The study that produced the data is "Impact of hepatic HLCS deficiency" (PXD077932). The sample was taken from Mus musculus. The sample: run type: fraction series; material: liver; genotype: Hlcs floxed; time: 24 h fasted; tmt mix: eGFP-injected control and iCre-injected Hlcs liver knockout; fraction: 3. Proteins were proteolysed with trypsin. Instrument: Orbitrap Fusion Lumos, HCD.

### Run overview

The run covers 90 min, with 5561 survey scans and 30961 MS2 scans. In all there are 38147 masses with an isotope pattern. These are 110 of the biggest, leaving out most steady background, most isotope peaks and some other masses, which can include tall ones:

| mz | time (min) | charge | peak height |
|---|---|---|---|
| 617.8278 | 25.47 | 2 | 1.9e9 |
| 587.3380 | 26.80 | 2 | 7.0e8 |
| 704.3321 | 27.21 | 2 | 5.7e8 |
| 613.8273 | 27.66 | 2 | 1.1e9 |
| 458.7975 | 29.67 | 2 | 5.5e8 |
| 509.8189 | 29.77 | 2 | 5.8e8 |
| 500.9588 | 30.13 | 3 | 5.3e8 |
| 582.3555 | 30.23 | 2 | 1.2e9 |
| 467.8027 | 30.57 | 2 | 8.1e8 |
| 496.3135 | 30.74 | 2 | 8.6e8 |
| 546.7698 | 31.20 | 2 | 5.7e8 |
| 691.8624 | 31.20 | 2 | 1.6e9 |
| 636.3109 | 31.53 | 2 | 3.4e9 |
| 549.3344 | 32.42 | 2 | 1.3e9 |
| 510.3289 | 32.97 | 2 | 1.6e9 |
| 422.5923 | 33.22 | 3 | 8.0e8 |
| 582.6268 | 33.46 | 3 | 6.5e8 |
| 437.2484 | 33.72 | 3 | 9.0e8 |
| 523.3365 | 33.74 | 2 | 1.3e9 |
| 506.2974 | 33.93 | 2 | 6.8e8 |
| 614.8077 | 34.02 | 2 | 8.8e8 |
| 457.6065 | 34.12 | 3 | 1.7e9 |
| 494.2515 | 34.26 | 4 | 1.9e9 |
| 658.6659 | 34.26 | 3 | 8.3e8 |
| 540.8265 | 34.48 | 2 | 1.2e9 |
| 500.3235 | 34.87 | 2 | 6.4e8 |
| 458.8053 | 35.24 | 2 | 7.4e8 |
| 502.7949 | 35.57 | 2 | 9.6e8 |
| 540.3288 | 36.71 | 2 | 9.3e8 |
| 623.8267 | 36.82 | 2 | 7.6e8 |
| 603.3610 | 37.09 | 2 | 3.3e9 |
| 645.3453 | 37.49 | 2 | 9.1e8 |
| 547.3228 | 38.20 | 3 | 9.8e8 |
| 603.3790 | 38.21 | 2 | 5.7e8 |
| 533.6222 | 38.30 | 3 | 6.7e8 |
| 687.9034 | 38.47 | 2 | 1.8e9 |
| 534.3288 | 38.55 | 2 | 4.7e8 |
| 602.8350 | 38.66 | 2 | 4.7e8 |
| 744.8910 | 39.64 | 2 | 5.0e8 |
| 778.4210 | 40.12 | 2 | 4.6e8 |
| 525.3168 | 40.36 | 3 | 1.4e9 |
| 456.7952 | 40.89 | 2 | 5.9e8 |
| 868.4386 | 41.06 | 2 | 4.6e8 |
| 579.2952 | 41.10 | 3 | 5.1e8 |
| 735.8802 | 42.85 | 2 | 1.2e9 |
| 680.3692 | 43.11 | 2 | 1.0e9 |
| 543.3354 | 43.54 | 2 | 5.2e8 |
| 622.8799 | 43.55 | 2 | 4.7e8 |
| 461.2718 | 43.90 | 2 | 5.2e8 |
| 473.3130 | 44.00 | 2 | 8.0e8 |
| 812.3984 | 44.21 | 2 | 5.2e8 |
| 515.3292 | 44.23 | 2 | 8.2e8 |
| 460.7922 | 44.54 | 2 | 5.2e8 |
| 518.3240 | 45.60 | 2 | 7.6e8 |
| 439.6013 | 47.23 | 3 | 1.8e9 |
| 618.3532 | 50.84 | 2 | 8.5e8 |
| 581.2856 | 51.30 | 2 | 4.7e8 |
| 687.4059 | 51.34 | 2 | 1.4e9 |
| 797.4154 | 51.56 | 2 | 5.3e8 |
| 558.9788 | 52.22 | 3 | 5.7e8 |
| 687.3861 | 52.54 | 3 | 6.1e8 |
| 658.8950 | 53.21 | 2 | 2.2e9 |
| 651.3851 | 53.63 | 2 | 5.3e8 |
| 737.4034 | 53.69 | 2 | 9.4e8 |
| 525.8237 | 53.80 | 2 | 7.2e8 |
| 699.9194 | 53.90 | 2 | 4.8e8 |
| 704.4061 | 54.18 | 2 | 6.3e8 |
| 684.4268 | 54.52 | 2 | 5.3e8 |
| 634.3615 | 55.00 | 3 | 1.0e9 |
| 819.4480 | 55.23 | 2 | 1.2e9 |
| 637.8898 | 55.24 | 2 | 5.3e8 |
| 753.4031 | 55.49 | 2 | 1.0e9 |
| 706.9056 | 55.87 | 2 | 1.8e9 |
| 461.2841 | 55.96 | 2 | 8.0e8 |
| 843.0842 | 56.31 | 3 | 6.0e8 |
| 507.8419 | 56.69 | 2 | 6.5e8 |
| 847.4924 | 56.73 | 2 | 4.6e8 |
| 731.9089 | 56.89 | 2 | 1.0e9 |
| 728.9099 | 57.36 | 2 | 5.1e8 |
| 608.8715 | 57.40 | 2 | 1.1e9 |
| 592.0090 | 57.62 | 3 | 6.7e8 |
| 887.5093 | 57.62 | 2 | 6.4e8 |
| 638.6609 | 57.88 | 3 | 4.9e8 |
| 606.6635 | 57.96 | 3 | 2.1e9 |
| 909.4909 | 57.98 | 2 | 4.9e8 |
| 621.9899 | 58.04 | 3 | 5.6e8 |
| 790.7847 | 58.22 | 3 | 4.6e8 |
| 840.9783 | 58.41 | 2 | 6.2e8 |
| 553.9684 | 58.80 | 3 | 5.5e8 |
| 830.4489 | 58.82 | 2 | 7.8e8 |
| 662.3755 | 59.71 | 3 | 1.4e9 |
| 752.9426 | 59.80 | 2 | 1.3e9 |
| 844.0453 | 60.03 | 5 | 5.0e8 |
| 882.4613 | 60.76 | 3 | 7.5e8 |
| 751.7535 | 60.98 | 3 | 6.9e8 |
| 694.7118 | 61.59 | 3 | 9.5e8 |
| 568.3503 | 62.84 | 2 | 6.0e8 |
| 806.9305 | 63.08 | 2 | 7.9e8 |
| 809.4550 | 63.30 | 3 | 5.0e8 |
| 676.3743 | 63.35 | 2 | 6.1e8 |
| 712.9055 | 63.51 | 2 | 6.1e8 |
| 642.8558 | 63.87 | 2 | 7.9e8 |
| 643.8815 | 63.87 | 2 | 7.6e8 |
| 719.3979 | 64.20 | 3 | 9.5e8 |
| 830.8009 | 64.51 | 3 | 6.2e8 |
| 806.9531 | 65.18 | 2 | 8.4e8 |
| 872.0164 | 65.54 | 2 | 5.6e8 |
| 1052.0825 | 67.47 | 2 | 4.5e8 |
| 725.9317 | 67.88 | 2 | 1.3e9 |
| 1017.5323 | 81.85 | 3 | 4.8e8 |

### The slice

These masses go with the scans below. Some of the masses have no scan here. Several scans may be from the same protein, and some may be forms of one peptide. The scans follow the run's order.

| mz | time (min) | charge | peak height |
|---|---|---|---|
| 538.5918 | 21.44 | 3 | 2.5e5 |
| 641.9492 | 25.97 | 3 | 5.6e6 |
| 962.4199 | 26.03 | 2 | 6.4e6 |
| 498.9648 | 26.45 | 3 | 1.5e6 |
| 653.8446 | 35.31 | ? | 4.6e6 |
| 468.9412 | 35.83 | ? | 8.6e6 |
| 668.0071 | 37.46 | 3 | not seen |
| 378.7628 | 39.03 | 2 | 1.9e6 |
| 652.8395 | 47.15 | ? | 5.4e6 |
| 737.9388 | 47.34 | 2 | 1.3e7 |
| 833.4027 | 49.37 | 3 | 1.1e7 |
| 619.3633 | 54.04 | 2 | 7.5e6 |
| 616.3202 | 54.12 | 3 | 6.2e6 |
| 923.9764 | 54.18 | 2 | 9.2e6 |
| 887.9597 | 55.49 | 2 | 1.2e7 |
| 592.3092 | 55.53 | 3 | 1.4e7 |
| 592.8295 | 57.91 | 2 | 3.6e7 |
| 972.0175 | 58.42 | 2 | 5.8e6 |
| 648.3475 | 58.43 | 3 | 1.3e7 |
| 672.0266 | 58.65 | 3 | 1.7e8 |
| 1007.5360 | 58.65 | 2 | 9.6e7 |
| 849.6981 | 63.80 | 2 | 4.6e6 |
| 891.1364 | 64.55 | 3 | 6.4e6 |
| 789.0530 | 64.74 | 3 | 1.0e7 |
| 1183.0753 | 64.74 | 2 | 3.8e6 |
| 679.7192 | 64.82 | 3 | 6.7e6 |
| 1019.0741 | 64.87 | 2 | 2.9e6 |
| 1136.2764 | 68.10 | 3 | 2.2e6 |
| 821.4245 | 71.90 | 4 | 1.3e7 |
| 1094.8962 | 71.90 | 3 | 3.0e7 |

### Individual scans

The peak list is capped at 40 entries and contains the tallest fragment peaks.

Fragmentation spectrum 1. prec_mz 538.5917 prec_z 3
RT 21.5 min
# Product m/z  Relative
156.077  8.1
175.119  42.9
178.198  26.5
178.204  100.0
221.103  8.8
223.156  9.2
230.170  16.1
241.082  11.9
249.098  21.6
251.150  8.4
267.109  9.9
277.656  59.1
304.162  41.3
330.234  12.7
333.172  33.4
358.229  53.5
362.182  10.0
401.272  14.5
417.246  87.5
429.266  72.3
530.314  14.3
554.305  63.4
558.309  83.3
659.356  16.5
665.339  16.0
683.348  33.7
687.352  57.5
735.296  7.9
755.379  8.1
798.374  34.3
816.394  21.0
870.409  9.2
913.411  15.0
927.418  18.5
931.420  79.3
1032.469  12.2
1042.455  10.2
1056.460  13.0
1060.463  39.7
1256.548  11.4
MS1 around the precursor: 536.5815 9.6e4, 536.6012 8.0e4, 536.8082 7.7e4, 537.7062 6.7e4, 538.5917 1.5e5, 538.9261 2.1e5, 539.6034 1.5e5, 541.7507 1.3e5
Explained peaks:
175.12	y1 +R
304.16	y2 +E
417.25	y3 +L
554.31	y4 +H
277.66	y4++
683.35	y5 +E
798.37	y6 +D
927.42	y7 +E
1056.46	y8 +E
1256.55	y10 +AE
358.23	b1 +(tmt)-Q
429.27	b2 +A
558.31	b3 +E
687.35	b4 +E
816.39	b5 +E
931.42	b6 +D
1060.46	b7 +E
665.34	y5-H2O
333.17	y5-H2O++
913.41	b6-H2O
1042.46	b7-H2O
330.23	a1
401.27	a2
530.31	a3
659.36	a4
1032.47	a7
223.16	HL-CO internal
249.10	EH-H2O internal
251.15	HL internal
267.11	EH internal
230.17	intact tag
Best match: (tmt)-QAEEEDEHLER [almost certain]
From: EH domain-binding protein 1 (Ehbp1, Q69ZW3)

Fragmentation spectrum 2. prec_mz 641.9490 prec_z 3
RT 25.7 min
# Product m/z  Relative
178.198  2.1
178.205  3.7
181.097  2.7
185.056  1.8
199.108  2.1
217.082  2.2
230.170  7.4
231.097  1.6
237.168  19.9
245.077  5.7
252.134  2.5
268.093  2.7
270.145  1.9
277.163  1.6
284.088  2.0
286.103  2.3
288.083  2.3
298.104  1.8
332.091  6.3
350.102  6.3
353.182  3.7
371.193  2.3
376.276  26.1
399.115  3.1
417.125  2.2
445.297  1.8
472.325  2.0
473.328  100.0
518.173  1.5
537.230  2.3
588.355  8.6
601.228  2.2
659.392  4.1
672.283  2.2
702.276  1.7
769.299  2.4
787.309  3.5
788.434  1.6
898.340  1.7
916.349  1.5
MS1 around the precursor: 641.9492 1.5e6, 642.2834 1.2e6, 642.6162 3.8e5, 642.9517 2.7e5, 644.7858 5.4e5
Explained peaks:
376.28	y1 +K(tmt)
473.33	y2 +P
237.17	y2++
588.36	y3 +D
659.39	y4 +A
788.43	y5 +E
350.10	b3 +DSM(ox)
185.06	b2-H2O
286.10	b3-CH4SO
332.09	b3-H2O
601.23	b6-H2O
702.28	b7-H2O
181.10	PT-H2O internal
199.11	PT internal
217.08	DE-CO internal
231.10	TE internal
245.08	DE internal
252.13	PTA-H2O internal
270.15	PTA internal
288.08	GDD internal
371.19	PTAT internal
417.13	EGDD internal
230.17	intact tag
Best match: DSM(ox)PTATEGDDEADPK(tmt) [highly likely]
From: Selenocysteine-specific elongation factor (Eefsec, Q9JHW4)

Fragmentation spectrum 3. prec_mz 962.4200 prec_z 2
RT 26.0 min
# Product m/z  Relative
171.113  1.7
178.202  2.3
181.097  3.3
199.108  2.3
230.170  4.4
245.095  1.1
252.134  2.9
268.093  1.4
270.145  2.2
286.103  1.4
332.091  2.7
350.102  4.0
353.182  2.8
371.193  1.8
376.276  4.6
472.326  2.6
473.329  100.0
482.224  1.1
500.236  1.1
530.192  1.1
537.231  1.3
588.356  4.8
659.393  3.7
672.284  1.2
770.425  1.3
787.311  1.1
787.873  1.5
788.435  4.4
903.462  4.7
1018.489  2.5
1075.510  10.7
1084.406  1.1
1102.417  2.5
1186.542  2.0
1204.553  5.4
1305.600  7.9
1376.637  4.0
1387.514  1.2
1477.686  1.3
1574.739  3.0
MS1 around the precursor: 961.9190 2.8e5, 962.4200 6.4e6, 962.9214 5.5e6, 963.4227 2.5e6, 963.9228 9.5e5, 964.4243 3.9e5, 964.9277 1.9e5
The same neutral mass as scan 2, at another charge and at about the same time. The peaks in common include that scan's b3, y1, y2, y3, y4 and y5.
Explained peaks:
376.28	y1 +K(tmt)
473.33	y2 +P
588.36	y3 +D
659.39	y4 +A
788.44	y5 +E
903.46	y6 +D
1018.49	y7 +D
1075.51	y8 +G
1204.55	y9 +E
1305.60	y10 +T
1376.64	y11 +A
1477.69	y12 +T
1574.74	y13 +P
787.87	y13++
350.10	b3 +DSM(ox)
770.43	y5-H2O
1186.54	y9-H2O
286.10	b3-CH4SO
332.09	b3-H2O
530.19	b5-H2O
1387.51	b14-CH4SO
171.11	PT-CO internal
181.10	PT-H2O internal
199.11	PT internal
245.10	M(ox)P internal
252.13	PTA-H2O internal
270.15	PTA internal
371.19	PTAT internal
500.24	PTATE internal
230.17	intact tag
Best match: DSM(ox)PTATEGDDEADPK(tmt) [almost certain]
From: Selenocysteine-specific elongation factor (Eefsec, Q9JHW4)

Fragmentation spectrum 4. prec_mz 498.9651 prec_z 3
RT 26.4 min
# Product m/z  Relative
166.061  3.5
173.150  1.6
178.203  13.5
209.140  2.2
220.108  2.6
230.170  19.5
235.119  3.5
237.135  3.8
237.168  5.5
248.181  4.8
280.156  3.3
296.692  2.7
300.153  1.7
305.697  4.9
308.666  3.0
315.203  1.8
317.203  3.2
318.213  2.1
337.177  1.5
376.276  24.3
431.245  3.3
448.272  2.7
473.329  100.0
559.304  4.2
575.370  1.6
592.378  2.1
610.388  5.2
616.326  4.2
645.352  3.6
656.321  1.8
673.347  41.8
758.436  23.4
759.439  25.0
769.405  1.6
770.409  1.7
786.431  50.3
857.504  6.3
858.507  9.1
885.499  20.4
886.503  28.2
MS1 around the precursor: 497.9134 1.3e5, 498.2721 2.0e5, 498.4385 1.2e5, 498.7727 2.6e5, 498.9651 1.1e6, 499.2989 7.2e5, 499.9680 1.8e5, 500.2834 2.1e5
Explained peaks:
376.28	y1 +K(tmt)
473.33	y2 +P
237.17	y2++
610.39	y3 +H
305.70	y3++
317.20	b1 +(tmt)-S
431.25	b2 +N
559.30	b3 +Q
616.33	b4 +G
673.35	b5 +G
786.43	b6 +L
885.50	b7 +V
592.38	y3-H2O
656.32	b5-NH3
769.41	b6-NH3
645.35	a5
758.44	a6
857.50	a7
209.14	VH-CO internal
235.12	HP internal
237.14	VH internal
230.17	intact tag
Best match: (tmt)-SNQGGLVHPK(tmt) [almost certain]
From: Eukaryotic translation initiation factor 6 (Eif6, O55135)

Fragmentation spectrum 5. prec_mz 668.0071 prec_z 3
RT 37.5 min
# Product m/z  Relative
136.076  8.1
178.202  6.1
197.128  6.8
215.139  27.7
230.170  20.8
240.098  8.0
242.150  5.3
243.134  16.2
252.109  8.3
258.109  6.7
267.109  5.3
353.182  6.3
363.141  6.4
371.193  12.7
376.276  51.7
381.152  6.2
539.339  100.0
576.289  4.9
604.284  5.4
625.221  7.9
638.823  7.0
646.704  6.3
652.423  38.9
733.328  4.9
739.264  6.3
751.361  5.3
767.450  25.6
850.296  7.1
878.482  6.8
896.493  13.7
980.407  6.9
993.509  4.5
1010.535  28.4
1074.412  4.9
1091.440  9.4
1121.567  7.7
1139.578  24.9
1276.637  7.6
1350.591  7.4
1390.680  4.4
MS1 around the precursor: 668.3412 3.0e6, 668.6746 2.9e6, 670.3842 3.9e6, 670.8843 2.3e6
Explained peaks:
376.28	y1 +K(tmt)
539.34	y2 +Y
652.42	y3 +I
767.45	y4 +D
896.49	y5 +E
1010.54	y6 +N
1139.58	y7 +E
1276.64	y8 +H
638.82	y8++
1390.68	y9 +N
243.13	b2 +IE
371.19	b3 +Q
1350.59	b11
878.48	y5-H2O
993.51	y6-NH3
1121.57	y7-H2O
751.36	y10-NH3++
353.18	b3-H2O
215.14	a2
240.10	EQ-H2O internal
242.15	QL internal
252.11	NH internal
258.11	EQ internal
267.11	HE internal
363.14	NHE-H2O internal
381.15	NHE internal
136.08	Y immonium
230.17	intact tag
Best match: IEQLQNHENEDIYK(tmt) [almost certain]
From: Importin subunit alpha-3 (Kpna4, O35343)

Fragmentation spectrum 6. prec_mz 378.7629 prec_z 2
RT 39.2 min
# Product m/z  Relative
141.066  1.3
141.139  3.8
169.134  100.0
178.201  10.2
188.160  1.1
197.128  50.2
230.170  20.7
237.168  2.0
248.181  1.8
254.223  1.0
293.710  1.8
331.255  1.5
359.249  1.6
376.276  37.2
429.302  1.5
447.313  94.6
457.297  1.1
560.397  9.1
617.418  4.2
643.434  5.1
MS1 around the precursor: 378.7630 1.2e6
Explained peaks: no ion series assigned
Best match: none found

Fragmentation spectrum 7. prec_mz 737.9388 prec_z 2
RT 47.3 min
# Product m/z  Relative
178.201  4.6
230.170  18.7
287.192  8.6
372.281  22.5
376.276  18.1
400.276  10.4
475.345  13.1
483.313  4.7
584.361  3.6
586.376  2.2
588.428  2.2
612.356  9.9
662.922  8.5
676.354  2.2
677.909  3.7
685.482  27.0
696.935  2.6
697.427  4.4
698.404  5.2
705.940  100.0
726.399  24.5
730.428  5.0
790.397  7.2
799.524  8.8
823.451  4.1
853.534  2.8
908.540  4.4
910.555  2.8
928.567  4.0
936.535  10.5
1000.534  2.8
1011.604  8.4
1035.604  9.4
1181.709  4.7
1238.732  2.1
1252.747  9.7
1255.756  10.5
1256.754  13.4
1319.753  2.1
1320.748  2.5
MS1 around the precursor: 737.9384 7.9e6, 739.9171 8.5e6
Explained peaks:
376.28	y1 +K(tmt)
475.35	y2 +V
588.43	y3 +I
685.48	y4 +P
799.52	y5 +N
928.57	y6 +E
287.19	b1 +(tmt)-G
400.28	b2 +I
676.35	b4 +M(ox)E
790.40	b5 +N
1000.53	b7 +PI
910.56	y6-H2O
1011.60	y7-CH4SO
483.31	b3-CH4SO
612.36	b4-CH4SO
726.40	b5-CH4SO
823.45	b6-CH4SO
936.54	b7-CH4SO
1035.60	b8-CH4SO
372.28	a2
705.94	prec-CH4SO++
230.17	intact tag
Best match: (tmt)-GIM(ox)ENPIVK(tmt) [almost certain]
From: Protein PALS2 (Pals2, Q9JLB0)

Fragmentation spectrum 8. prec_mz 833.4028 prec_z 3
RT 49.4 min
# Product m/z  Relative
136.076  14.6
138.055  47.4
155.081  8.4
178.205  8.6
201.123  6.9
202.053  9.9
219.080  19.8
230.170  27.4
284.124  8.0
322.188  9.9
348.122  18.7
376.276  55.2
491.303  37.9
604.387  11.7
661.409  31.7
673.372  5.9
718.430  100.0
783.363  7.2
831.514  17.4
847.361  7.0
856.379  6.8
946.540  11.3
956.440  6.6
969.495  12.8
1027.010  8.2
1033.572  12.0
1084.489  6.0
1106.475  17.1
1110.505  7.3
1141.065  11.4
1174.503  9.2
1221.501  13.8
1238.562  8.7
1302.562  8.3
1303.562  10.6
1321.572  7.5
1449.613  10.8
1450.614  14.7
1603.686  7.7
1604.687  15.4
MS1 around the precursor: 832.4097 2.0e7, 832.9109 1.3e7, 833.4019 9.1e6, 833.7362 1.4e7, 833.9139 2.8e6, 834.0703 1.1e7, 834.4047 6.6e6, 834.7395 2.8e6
Explained peaks:
376.28	y1 +K(tmt)
491.30	y2 +D
604.39	y3 +L
661.41	y4 +G
718.43	y5 +G
831.51	y6 +I
946.54	y7 +D
1033.57	y8 +S
219.08	b2 +AM(ox)
348.12	b3 +E
847.36	b7
1174.50	b10 +PTE
1302.56	b11 +Q
155.08	b2-CH4SO
284.12	b3-CH4SO
783.36	b7-CH4SO
1110.51	b10-CH4SO
1238.56	b11-CH4SO
1603.69	b14-CH4SO
136.08	Y immonium
230.17	intact tag
1303.56	b11 isotope
Best match: AM(ox)EVDERPTEQYSDIGGLDK(tmt) [almost certain]
From: 26S proteasome regulatory subunit 6A (Psmc3, O88685)

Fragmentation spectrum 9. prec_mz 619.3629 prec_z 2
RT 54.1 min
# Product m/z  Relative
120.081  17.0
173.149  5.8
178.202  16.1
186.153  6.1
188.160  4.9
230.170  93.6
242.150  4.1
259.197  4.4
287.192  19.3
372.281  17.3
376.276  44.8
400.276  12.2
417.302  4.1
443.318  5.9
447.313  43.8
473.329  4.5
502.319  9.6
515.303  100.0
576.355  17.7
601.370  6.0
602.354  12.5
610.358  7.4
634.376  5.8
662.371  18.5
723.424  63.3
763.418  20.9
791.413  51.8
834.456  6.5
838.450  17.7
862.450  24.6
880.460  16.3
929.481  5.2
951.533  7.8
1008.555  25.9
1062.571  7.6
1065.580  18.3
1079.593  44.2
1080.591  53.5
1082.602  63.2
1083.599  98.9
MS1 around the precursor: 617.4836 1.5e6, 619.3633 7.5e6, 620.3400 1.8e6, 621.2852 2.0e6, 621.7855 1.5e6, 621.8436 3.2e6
Explained peaks:
376.28	y1 +K(tmt)
447.31	y2 +A
576.36	y3 +E
723.42	y4 +F
838.45	y5 +D
951.53	y6 +L
287.19	b1 +(tmt)-G
400.28	b2 +L
515.30	b3 +D
662.37	b4 +F
791.41	b5 +E
862.45	b6 +A
259.20	a1
372.28	a2
634.38	a4
763.42	a5
834.46	a6
610.36	prec-H2O++
120.08	F immonium
230.17	intact tag
Best match: (tmt)-GLDFEAK(tmt) [almost certain]
From: Cadherin-1 (Cdh1, P09803)

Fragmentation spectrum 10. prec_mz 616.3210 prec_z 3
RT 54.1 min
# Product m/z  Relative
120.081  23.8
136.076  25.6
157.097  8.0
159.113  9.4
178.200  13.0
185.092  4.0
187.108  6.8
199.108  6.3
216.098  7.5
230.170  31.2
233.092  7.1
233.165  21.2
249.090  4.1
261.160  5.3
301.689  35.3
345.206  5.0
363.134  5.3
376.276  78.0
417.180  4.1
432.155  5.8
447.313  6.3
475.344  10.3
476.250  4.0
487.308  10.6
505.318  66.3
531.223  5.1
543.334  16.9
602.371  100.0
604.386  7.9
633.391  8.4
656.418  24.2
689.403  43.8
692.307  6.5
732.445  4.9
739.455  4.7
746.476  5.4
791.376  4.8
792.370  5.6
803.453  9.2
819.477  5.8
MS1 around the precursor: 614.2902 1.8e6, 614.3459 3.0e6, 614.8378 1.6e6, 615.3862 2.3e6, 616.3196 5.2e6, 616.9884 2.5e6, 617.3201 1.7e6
Explained peaks:
376.28	y1 +K(tmt)
505.32	y2 +E
602.37	y3 +P
301.69	y3++
689.40	y4 +S
345.21	y4++
261.16	b2 +FL
476.25	b4 +NT
487.31	y2-H2O
692.31	b6-H2O
791.38	b7-H2O
233.17	a2
157.10	SP-CO internal
159.11	SV-CO internal
185.09	SP internal
187.11	SV internal
216.10	NT internal
249.09	TM(ox) internal
363.13	NTM(ox) internal
120.08	F immonium
136.08	Y immonium
230.17	intact tag
Best match: FLNTM(ox)SVYSVSPEK(tmt) [highly likely]
From: Lysophosphatidic acid phosphatase type 6 (Acp6, Q8BP40)

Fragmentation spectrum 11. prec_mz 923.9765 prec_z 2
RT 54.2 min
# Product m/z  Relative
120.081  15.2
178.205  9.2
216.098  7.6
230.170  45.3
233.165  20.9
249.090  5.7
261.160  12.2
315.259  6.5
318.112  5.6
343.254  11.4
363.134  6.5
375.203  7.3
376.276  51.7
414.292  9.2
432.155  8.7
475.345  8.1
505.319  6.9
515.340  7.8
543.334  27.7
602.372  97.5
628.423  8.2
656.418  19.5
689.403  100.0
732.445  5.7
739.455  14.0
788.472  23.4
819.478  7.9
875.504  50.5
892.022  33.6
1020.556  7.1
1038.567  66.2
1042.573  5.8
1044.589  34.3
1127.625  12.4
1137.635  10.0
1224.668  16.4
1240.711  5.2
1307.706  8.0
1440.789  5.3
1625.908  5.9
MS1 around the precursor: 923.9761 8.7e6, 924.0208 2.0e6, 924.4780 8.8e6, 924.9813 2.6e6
The same neutral mass as scan 10, in a different charge state and at about the same time. The peaks in common include scan 10's b2, y1, y2, y3 and y4.
Explained peaks:
376.28	y1 +K(tmt)
505.32	y2 +E
602.37	y3 +P
689.40	y4 +S
788.47	y5 +V
875.50	y6 +S
1038.57	y7 +Y
1137.64	y8 +V
1224.67	y9 +S
261.16	b2 +FL
375.20	b3 +N
1020.56	y7-H2O
1307.71	y10-CH4SO
233.17	a2
216.10	NT internal
249.09	TM(ox) internal
363.13	NTM(ox) internal
120.08	F immonium
230.17	intact tag
Best match: FLNTM(ox)SVYSVSPEK(tmt) [almost certain]
From: Lysophosphatidic acid phosphatase type 6 (Acp6, Q8BP40)

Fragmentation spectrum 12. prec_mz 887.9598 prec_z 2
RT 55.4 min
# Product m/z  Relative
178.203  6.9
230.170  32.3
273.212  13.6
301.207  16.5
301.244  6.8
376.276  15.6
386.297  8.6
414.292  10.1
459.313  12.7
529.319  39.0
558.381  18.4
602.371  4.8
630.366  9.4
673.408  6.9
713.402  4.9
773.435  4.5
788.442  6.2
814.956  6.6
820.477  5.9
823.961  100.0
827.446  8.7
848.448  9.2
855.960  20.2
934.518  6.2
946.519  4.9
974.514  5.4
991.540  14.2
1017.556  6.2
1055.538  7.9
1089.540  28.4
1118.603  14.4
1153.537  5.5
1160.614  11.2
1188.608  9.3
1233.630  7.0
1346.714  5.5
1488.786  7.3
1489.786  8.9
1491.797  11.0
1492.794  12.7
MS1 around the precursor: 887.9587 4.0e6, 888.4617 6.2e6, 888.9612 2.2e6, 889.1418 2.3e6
Explained peaks:
376.28	y1 +K(tmt)
301.21	b1 +(tmt)-A
414.29	b2 +L
529.32	b3 +D
630.37	b4 +T
1153.54	b8
459.31	y2-CH4SO
558.38	y3-CH4SO
673.41	y4-CH4SO
820.48	y5-CH4SO
934.52	y6-CH4SO
713.40	b5-CH4SO
827.45	b6-CH4SO
974.51	b7-CH4SO
1089.54	b8-CH4SO
1188.61	b9-CH4SO
273.21	a1
386.30	a2
602.37	a4
855.96	prec-CH4SO++
230.17	intact tag
Best match: (tmt)-ALDTM(ox)NFDVM(ox)K(tmt) [almost certain]
From: Polyadenylate-binding protein (Pabpc4, Q6PHQ9)

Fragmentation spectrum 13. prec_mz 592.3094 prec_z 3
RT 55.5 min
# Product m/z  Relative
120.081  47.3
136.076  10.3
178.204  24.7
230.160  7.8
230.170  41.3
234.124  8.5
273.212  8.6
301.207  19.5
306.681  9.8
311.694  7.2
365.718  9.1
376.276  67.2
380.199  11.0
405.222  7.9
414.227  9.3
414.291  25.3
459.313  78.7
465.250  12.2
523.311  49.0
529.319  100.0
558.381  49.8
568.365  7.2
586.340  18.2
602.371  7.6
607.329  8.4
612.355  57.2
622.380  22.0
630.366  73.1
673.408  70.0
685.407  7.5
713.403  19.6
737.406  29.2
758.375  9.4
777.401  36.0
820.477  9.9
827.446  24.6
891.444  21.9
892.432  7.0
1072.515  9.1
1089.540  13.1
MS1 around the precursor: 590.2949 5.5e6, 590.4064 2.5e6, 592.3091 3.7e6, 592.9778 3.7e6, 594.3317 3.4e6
Same neutral mass as scan 12, in a different charge state and at about the same time. The peaks in common include that scan's b1, b2, b3, b4 and y1.
Explained peaks:
376.28	y1 +K(tmt)
523.31	y2 +M(ox)
622.38	y3 +V
311.69	y3++
737.41	y4 +D
301.21	b1 +(tmt)-A
414.29	b2 +L
529.32	b3 +D
630.37	b4 +T
777.40	b5 +M(ox)
891.44	b6 +N
459.31	y2-CH4SO
558.38	y3-CH4SO
673.41	y4-CH4SO
820.48	y5-CH4SO
612.36	b4-H2O
713.40	b5-CH4SO
827.45	b6-CH4SO
1089.54	b8-CH4SO
273.21	a1
602.37	a4
120.08	F immonium
230.17	intact tag
Best match: (tmt)-ALDTM(ox)NFDVM(ox)K(tmt) [almost certain]
From: Polyadenylate-binding protein (Pabpc4, Q6PHQ9)

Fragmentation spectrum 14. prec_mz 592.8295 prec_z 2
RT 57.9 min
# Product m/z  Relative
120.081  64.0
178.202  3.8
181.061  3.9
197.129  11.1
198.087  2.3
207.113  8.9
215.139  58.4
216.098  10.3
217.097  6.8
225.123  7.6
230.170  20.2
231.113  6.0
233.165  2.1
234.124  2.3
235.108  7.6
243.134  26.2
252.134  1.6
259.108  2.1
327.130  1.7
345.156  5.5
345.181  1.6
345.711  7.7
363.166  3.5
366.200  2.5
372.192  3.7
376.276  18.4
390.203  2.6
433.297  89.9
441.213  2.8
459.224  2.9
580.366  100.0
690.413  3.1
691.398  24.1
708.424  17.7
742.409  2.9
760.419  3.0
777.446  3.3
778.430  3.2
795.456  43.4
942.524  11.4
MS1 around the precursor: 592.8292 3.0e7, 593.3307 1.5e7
Explained peaks:
376.28	y1 +K(tmt)
433.30	y2 +G
580.37	y3 +F
708.42	y4 +Q
795.46	y5 +S
942.52	y6 +F
243.13	b2 +EL
390.20	b3 +F
690.41	y4-H2O
691.40	y4-NH3
777.45	y5-H2O
778.43	y5-NH3
225.12	b2-H2O
372.19	b3-H2O
459.22	b4-H2O
215.14	a2
198.09	SQ-H2O internal
207.11	FS-CO internal
216.10	SQ internal
217.10	FS-H2O internal
235.11	FS internal
345.16	FSQ-H2O internal
363.17	FSQ internal
120.08	F immonium
230.17	intact tag
Best match: ELFSQFGK(tmt) [almost certain]
From: Polyadenylate-binding protein (Pabpc4, Q6PHQ9)

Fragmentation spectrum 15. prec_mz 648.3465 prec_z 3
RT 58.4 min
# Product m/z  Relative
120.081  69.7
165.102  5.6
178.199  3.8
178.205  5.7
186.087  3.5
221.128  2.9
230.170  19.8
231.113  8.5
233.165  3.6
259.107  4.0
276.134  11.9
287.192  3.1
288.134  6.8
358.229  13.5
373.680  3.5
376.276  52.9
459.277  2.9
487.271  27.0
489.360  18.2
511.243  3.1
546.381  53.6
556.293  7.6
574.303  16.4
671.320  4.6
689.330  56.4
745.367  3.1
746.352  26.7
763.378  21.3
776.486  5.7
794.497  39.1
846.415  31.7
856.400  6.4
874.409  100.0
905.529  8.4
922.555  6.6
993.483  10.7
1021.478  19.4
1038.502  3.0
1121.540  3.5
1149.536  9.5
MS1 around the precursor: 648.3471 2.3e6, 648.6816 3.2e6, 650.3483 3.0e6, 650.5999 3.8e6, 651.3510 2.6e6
Explained peaks:
376.28	y1 +K(tmt)
489.36	y2 +I
546.38	y3 +G
794.50	y5 +FT
922.56	y6 +Q
287.19	b1 +(tmt)-G
358.23	b2 +A
487.27	b3 +E
574.30	b4 +S
689.33	b5 +D
746.35	b6 +G
874.41	b7 +Q
1021.48	b8 +F
1149.54	b9 +Q
776.49	y5-H2O
905.53	y6-NH3
556.29	b4-H2O
671.32	b5-H2O
856.40	b7-H2O
459.28	a3
846.42	a7
993.48	a8
1121.54	a9
186.09	GQ internal
276.13	QF internal
120.08	F immonium
230.17	intact tag
Best match: (tmt)-GAESDGQFQFTGIK(tmt) [almost certain]
From: ATP synthase F(0) complex subunit k, mitochondrial (Atp5mk, Q78IK2)

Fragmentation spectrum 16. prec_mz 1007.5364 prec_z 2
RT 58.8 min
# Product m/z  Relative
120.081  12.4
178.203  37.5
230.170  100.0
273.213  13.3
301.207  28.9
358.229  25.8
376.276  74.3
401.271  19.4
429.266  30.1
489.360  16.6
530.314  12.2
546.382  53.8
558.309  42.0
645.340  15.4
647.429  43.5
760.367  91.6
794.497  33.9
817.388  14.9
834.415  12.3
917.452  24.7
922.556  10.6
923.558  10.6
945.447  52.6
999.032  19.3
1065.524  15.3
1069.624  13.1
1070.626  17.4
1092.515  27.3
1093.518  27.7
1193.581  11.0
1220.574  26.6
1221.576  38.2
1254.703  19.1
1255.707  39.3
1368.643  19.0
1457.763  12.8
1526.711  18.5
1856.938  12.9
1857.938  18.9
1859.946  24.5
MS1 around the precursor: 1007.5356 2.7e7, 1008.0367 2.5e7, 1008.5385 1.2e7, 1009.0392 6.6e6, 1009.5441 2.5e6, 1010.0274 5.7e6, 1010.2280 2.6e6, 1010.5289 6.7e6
Compared with scan 15, this peptide measures about 71.04 Da heavier. The peaks in common include scan 15's y1, y2, y3, y5 and y6. Shifted by that mass: that scan's b1 to 358.23 (b2 here), b2 to 429.27 (b3 here), b3 to 558.31 (b4 here), b4 to 645.34 (b5 here), b5 to 760.37 (b6 here).
Explained peaks:
376.28	y1 +K(tmt)
489.36	y2 +I
546.38	y3 +G
647.43	y4 +T
794.50	y5 +F
922.56	y6 +Q
1069.62	y7 +F
1254.70	y9 +GQ
301.21	b1 +(tmt)-A
358.23	b2 +G
429.27	b3 +A
558.31	b4 +E
645.34	b5 +S
760.37	b6 +D
817.39	b7 +G
945.45	b8 +Q
1092.52	b9 +F
1220.57	b10 +Q
273.21	a1
401.27	a3
530.31	a4
917.45	a8
120.08	F immonium
230.17	intact tag
923.56	y6 isotope
1070.63	y7 isotope
1093.52	b9 isotope
1221.58	b10 isotope
Best match: (tmt)-AGAESDGQFQFTGIK(tmt) [almost certain]
From: ATP synthase F(0) complex subunit k, mitochondrial (Atp5mk, Q78IK2)

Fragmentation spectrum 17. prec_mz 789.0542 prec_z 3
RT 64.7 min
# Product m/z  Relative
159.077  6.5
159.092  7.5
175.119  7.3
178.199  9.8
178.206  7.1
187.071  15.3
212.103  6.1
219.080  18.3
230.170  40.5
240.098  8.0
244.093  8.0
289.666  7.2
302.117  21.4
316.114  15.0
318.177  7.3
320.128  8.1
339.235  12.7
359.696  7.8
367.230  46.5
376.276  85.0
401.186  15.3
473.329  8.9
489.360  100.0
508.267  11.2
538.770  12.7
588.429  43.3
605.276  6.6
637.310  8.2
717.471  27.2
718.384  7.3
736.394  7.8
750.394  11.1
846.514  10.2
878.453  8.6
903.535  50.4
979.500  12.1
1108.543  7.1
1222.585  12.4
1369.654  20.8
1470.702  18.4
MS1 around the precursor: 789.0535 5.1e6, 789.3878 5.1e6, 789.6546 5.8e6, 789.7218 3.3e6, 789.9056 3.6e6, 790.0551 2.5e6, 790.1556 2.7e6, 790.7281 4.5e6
Explained peaks:
376.28	y1 +K(tmt)
489.36	y2 +L
588.43	y3 +V
717.47	y4 +E
846.51	y5 +E
903.54	y6 +G
219.08	b2 +M(ox)A
320.13	b3 +T
605.28	b5 +VW
750.39	y12-NH3++
302.12	b3-H2O
401.19	b4-H2O
159.08	GE-CO internal
187.07	GE internal
244.09	QD internal
316.11	DEA internal
159.09	W immonium
230.17	intact tag
Best match: M(ox)ATVWDEAEQDGIGEEVLK(tmt) [almost certain]
From: 26S proteasome regulatory subunit 6A (Psmc3, O88685)

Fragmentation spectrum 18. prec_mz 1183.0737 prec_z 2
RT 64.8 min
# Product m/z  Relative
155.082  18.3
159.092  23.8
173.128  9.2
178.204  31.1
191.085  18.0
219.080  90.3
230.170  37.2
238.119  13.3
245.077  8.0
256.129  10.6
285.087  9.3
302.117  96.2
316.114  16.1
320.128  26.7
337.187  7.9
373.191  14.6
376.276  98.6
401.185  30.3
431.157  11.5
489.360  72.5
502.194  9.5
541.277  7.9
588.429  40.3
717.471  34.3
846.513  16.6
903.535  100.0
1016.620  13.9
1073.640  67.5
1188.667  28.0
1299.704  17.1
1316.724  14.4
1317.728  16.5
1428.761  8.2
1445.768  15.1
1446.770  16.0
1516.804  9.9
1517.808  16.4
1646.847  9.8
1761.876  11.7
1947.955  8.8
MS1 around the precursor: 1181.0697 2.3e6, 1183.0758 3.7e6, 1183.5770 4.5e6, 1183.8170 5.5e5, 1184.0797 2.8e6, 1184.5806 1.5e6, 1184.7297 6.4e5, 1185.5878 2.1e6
The same neutral mass as scan 17, in a different charge state and at about the same time. Shared peaks include scan 17's b2, b3, y1, y2, y3, y4, y5 and y6.
Explained peaks:
376.28	y1 +K(tmt)
489.36	y2 +L
588.43	y3 +V
717.47	y4 +E
846.51	y5 +E
903.54	y6 +G
1016.62	y7 +I
1073.64	y8 +G
1188.67	y9 +D
1316.72	y10 +Q
1445.77	y11 +E
1516.80	y12 +A
219.08	b2 +M(ox)A
320.13	b3 +T
1299.70	y10-NH3
155.08	b2-CH4SO
256.13	b3-CH4SO
302.12	b3-H2O
401.19	b4-H2O
541.28	b5-CH4SO
191.09	a2
245.08	DE internal
316.11	DEA internal
431.16	WDE internal
502.19	WDEA internal
159.09	W immonium
230.17	intact tag
1317.73	y10 isotope
1446.77	y11 isotope
1517.81	y12 isotope
Best match: M(ox)ATVWDEAEQDGIGEEVLK(tmt) [almost certain]
From: 26S proteasome regulatory subunit 6A (Psmc3, O88685)

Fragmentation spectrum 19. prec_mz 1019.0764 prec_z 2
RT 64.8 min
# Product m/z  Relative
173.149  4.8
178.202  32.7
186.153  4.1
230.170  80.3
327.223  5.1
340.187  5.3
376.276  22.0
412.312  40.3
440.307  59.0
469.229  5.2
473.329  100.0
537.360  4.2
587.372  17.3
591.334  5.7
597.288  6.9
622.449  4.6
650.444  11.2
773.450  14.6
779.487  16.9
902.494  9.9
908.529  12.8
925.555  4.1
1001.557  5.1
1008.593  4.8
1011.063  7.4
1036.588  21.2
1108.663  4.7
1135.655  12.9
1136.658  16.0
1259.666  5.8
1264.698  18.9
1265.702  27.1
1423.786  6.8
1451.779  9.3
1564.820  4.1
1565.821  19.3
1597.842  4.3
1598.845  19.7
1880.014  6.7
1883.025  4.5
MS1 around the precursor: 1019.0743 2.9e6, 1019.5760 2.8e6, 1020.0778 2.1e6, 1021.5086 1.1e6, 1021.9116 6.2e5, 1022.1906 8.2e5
Explained peaks:
376.28	y1 +K(tmt)
473.33	y2 +P
587.37	y3 +N
773.45	y4 +W
902.49	y5 +E
1001.56	y6 +V
1597.84	y11
327.22	b1 +(tmt)-P
440.31	b2 +L
537.36	b3 +P
650.44	b4 +L
779.49	b5 +E
908.53	b6 +E
1036.59	b7 +Q
1135.66	b8 +V
1264.70	b9 +E
1564.82	b11 +WN
412.31	a2
622.45	a4
1008.59	a7
340.19	PLE internal
469.23	PLEE internal
597.29	PLEEQ internal
230.17	intact tag
1136.66	b8 isotope
1265.70	b9 isotope
Best match: (tmt)-PLPLEEQVEWNPK(tmt) [almost certain]
From: Lysophosphatidic acid phosphatase type 6 (Acp6, Q8BP40)

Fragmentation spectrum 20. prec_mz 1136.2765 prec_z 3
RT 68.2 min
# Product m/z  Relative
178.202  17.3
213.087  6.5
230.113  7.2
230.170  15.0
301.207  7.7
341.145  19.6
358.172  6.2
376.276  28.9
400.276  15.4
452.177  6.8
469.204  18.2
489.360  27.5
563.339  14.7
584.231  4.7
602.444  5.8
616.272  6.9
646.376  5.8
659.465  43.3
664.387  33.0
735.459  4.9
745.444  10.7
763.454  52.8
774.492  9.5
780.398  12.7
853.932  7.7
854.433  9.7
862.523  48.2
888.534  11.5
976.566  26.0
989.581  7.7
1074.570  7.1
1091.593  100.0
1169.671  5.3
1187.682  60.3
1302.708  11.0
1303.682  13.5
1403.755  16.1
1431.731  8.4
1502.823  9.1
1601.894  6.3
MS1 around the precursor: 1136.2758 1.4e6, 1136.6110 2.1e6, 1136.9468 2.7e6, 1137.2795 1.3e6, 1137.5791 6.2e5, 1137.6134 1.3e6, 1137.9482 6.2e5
Explained peaks:
376.28	y1 +K(tmt)
489.36	y2 +L
602.44	y3 +I
659.47	y4 +G
774.49	y5 +D
888.53	y6 +N
989.58	y7 +T
1187.68	y9 +PT
1302.71	y10 +D
1403.76	y11 +T
1502.82	y12 +V
1601.89	y13 +V
301.21	b1 +(tmt)-A
400.28	b2 +V
563.34	b3 +Y
664.39	b4 +T
763.45	b5 +V
862.52	b6 +V
976.57	b7 +N
1091.59	b8 +D
1303.68	b10 +PD
1431.73	b11 +Q
1169.67	y9-H2O
646.38	b4-H2O
745.44	b5-H2O
1074.57	b8-NH3
735.46	a5
213.09	DP internal
341.15	PDQ internal
469.20	PDQQ internal
616.27	PDQQF internal
230.17	intact tag
Best match: (tmt)-AVYTVVNDPDQQFVVVTDPTTNDGILK(tmt) [almost certain]
From: Cadherin-1 (Cdh1, P09803)

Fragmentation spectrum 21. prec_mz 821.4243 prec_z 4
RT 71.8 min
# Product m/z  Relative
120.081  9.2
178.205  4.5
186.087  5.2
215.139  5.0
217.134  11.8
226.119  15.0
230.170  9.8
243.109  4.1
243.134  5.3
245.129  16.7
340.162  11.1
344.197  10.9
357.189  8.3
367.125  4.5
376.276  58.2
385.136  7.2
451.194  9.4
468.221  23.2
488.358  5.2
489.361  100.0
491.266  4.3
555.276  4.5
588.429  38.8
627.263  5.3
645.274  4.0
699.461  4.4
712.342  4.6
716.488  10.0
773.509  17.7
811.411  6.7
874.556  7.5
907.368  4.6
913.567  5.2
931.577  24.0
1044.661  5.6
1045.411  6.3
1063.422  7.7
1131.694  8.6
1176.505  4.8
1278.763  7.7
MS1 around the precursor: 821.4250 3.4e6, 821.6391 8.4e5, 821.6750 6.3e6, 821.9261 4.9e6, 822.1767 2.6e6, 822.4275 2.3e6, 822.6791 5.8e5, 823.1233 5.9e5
Explained peaks:
376.28	y1 +K(tmt)
489.36	y2 +I
588.43	y3 +V
716.49	y4 +Q
773.51	y5 +G
874.56	y6 +T
931.58	y7 +G
1044.66	y8 +L
1131.69	y9 +S
1278.76	y10 +F
243.13	b2 +LE
645.27	b6
907.37	b8 +FD
699.46	y4-NH3
913.57	y7-H2O
627.26	b6-H2O
1063.42	b10-H2O
1176.51	b11-H2O
215.14	a2
186.09	GQ internal
217.13	PF-CO internal
226.12	PQ internal
243.11	QN internal
245.13	PF internal
340.16	PQN internal
344.20	PFV internal
468.22	PQNQ internal
491.27	PFVF internal
712.34	PQNQPF internal
120.08	F immonium
230.17	intact tag
Best match: LEDGTEFDSSLPQNQPFVFSLGTGQVIK(tmt) [highly likely]
From: Peptidyl-prolyl cis-trans isomerase FKBP2 (Fkbp2, P45878)

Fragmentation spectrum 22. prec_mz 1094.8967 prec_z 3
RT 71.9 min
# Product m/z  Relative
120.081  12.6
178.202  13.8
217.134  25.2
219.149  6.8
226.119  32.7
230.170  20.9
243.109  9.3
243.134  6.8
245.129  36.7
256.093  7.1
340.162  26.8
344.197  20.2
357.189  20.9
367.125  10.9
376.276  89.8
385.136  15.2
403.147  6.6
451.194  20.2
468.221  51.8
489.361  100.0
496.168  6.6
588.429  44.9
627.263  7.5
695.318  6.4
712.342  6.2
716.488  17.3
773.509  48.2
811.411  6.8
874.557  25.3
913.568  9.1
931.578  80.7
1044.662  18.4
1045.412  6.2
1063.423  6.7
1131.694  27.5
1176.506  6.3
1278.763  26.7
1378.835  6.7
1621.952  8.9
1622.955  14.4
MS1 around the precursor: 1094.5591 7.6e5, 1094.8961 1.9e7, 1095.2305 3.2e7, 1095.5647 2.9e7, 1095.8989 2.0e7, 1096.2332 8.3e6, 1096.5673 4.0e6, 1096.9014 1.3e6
The same neutral mass as scan 21, at another charge and at about the same time. Recurring here: that scan's y3, y4, y5, y6, y7, y8, y9 and y10.
Explained peaks:
376.28	y1 +K(tmt)
489.36	y2 +I
588.43	y3 +V
716.49	y4 +Q
773.51	y5 +G
874.56	y6 +T
931.58	y7 +G
1044.66	y8 +L
1131.69	y9 +S
1278.76	y10 +F
1621.95	y13 +PFV
243.13	b2 +LE
913.57	y7-H2O
627.26	b6-H2O
1063.42	b10-H2O
1176.51	b11-H2O
217.13	PF-CO internal
226.12	PQ internal
243.11	QN internal
245.13	PF internal
340.16	PQN internal
344.20	PFV internal
403.15	EDGT internal
468.22	PQNQ internal
712.34	PQNQPF internal
120.08	F immonium
230.17	intact tag
1622.96	y13 isotope
Best match: LEDGTEFDSSLPQNQPFVFSLGTGQVIK(tmt) [highly likely]
From: Peptidyl-prolyl cis-trans isomerase FKBP2 (Fkbp2, P45878)

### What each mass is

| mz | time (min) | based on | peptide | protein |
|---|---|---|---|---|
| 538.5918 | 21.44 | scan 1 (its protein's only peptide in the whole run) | (tmt)-QAEEEDEHLER | Ehbp1 (rests on one peptide) |
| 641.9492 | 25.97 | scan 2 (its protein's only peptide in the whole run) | DSM(ox)PTATEGDDEADPK(tmt) | Eefsec (rests on one peptide) |
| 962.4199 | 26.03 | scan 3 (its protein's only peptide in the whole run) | DSM(ox)PTATEGDDEADPK(tmt) | Eefsec (rests on one peptide) |
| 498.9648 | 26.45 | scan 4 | (tmt)-SNQGGLVHPK(tmt) | Eif6 |
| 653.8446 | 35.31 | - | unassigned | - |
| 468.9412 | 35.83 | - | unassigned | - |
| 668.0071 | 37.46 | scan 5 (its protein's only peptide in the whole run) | IEQLQNHENEDIYK(tmt) | Kpna4 (rests on one peptide) |
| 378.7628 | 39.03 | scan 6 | unassigned | - |
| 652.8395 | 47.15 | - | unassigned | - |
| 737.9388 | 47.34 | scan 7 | (tmt)-GIM(ox)ENPIVK(tmt) | Pals2 |
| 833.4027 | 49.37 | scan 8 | AM(ox)EVDERPTEQYSDIGGLDK(tmt) | Psmc3 |
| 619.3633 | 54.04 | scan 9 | (tmt)-GLDFEAK(tmt) | Cdh1 |
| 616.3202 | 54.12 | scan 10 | FLNTM(ox)SVYSVSPEK(tmt) | Acp6 |
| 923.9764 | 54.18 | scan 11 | FLNTM(ox)SVYSVSPEK(tmt) | Acp6 |
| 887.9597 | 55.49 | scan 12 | (tmt)-ALDTM(ox)NFDVM(ox)K(tmt) | Pabpc4 |
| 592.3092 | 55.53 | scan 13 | (tmt)-ALDTM(ox)NFDVM(ox)K(tmt) | Pabpc4 |
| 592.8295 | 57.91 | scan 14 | ELFSQFGK(tmt) | Pabpc4 |
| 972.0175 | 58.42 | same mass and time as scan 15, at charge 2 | (tmt)-GAESDGQFQFTGIK(tmt) | Atp5mk |
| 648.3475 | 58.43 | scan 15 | (tmt)-GAESDGQFQFTGIK(tmt) | Atp5mk |
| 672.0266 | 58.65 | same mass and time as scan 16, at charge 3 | (tmt)-AGAESDGQFQFTGIK(tmt) | Atp5mk |
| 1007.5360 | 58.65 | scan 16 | (tmt)-AGAESDGQFQFTGIK(tmt) | Atp5mk |
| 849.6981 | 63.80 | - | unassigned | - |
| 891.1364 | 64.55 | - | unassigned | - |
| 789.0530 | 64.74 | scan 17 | M(ox)ATVWDEAEQDGIGEEVLK(tmt) | Psmc3 |
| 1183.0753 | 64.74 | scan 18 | M(ox)ATVWDEAEQDGIGEEVLK(tmt) | Psmc3 |
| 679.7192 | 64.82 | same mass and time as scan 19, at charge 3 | (tmt)-PLPLEEQVEWNPK(tmt) | Acp6 |
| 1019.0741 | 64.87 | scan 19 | (tmt)-PLPLEEQVEWNPK(tmt) | Acp6 |
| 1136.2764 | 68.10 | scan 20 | (tmt)-AVYTVVNDPDQQFVVVTDPTTNDGILK(tmt) | Cdh1 |
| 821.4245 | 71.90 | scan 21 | LEDGTEFDSSLPQNQPFVFSLGTGQVIK(tmt) | Fkbp2 |
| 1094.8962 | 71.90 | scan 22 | LEDGTEFDSSLPQNQPFVFSLGTGQVIK(tmt) | Fkbp2 |

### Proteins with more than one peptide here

- Scans 8, 17 and 18: 2 peptides of 26S proteasome regulatory subunit 6A (Psmc3, O88685). These scans cover residues 20-38 and 177-196 of its 442 residues.
- Scans 9 and 20: 2 peptides of Cadherin-1 (Cdh1, P09803). These scans cover residues 413-439 and 443-449 of its 884 residues.
- Scans 10, 11 and 19: 2 peptides of Lysophosphatidic acid phosphatase type 6 (Acp6, Q8BP40). These scans cover residues 60-72 and 390-403 of its 418 residues.
- Scans 12, 13 and 14: 2 peptides of Polyadenylate-binding protein (Pabpc4, Q6PHQ9). These scans cover residues 68-78 and 209-216 of its 660 residues.
- Scans 15 and 16: 2 peptides of ATP synthase F(0) complex subunit k, mitochondrial (Atp5mk, Q78IK2). These scans cover residues 2-16 of its 58 residues.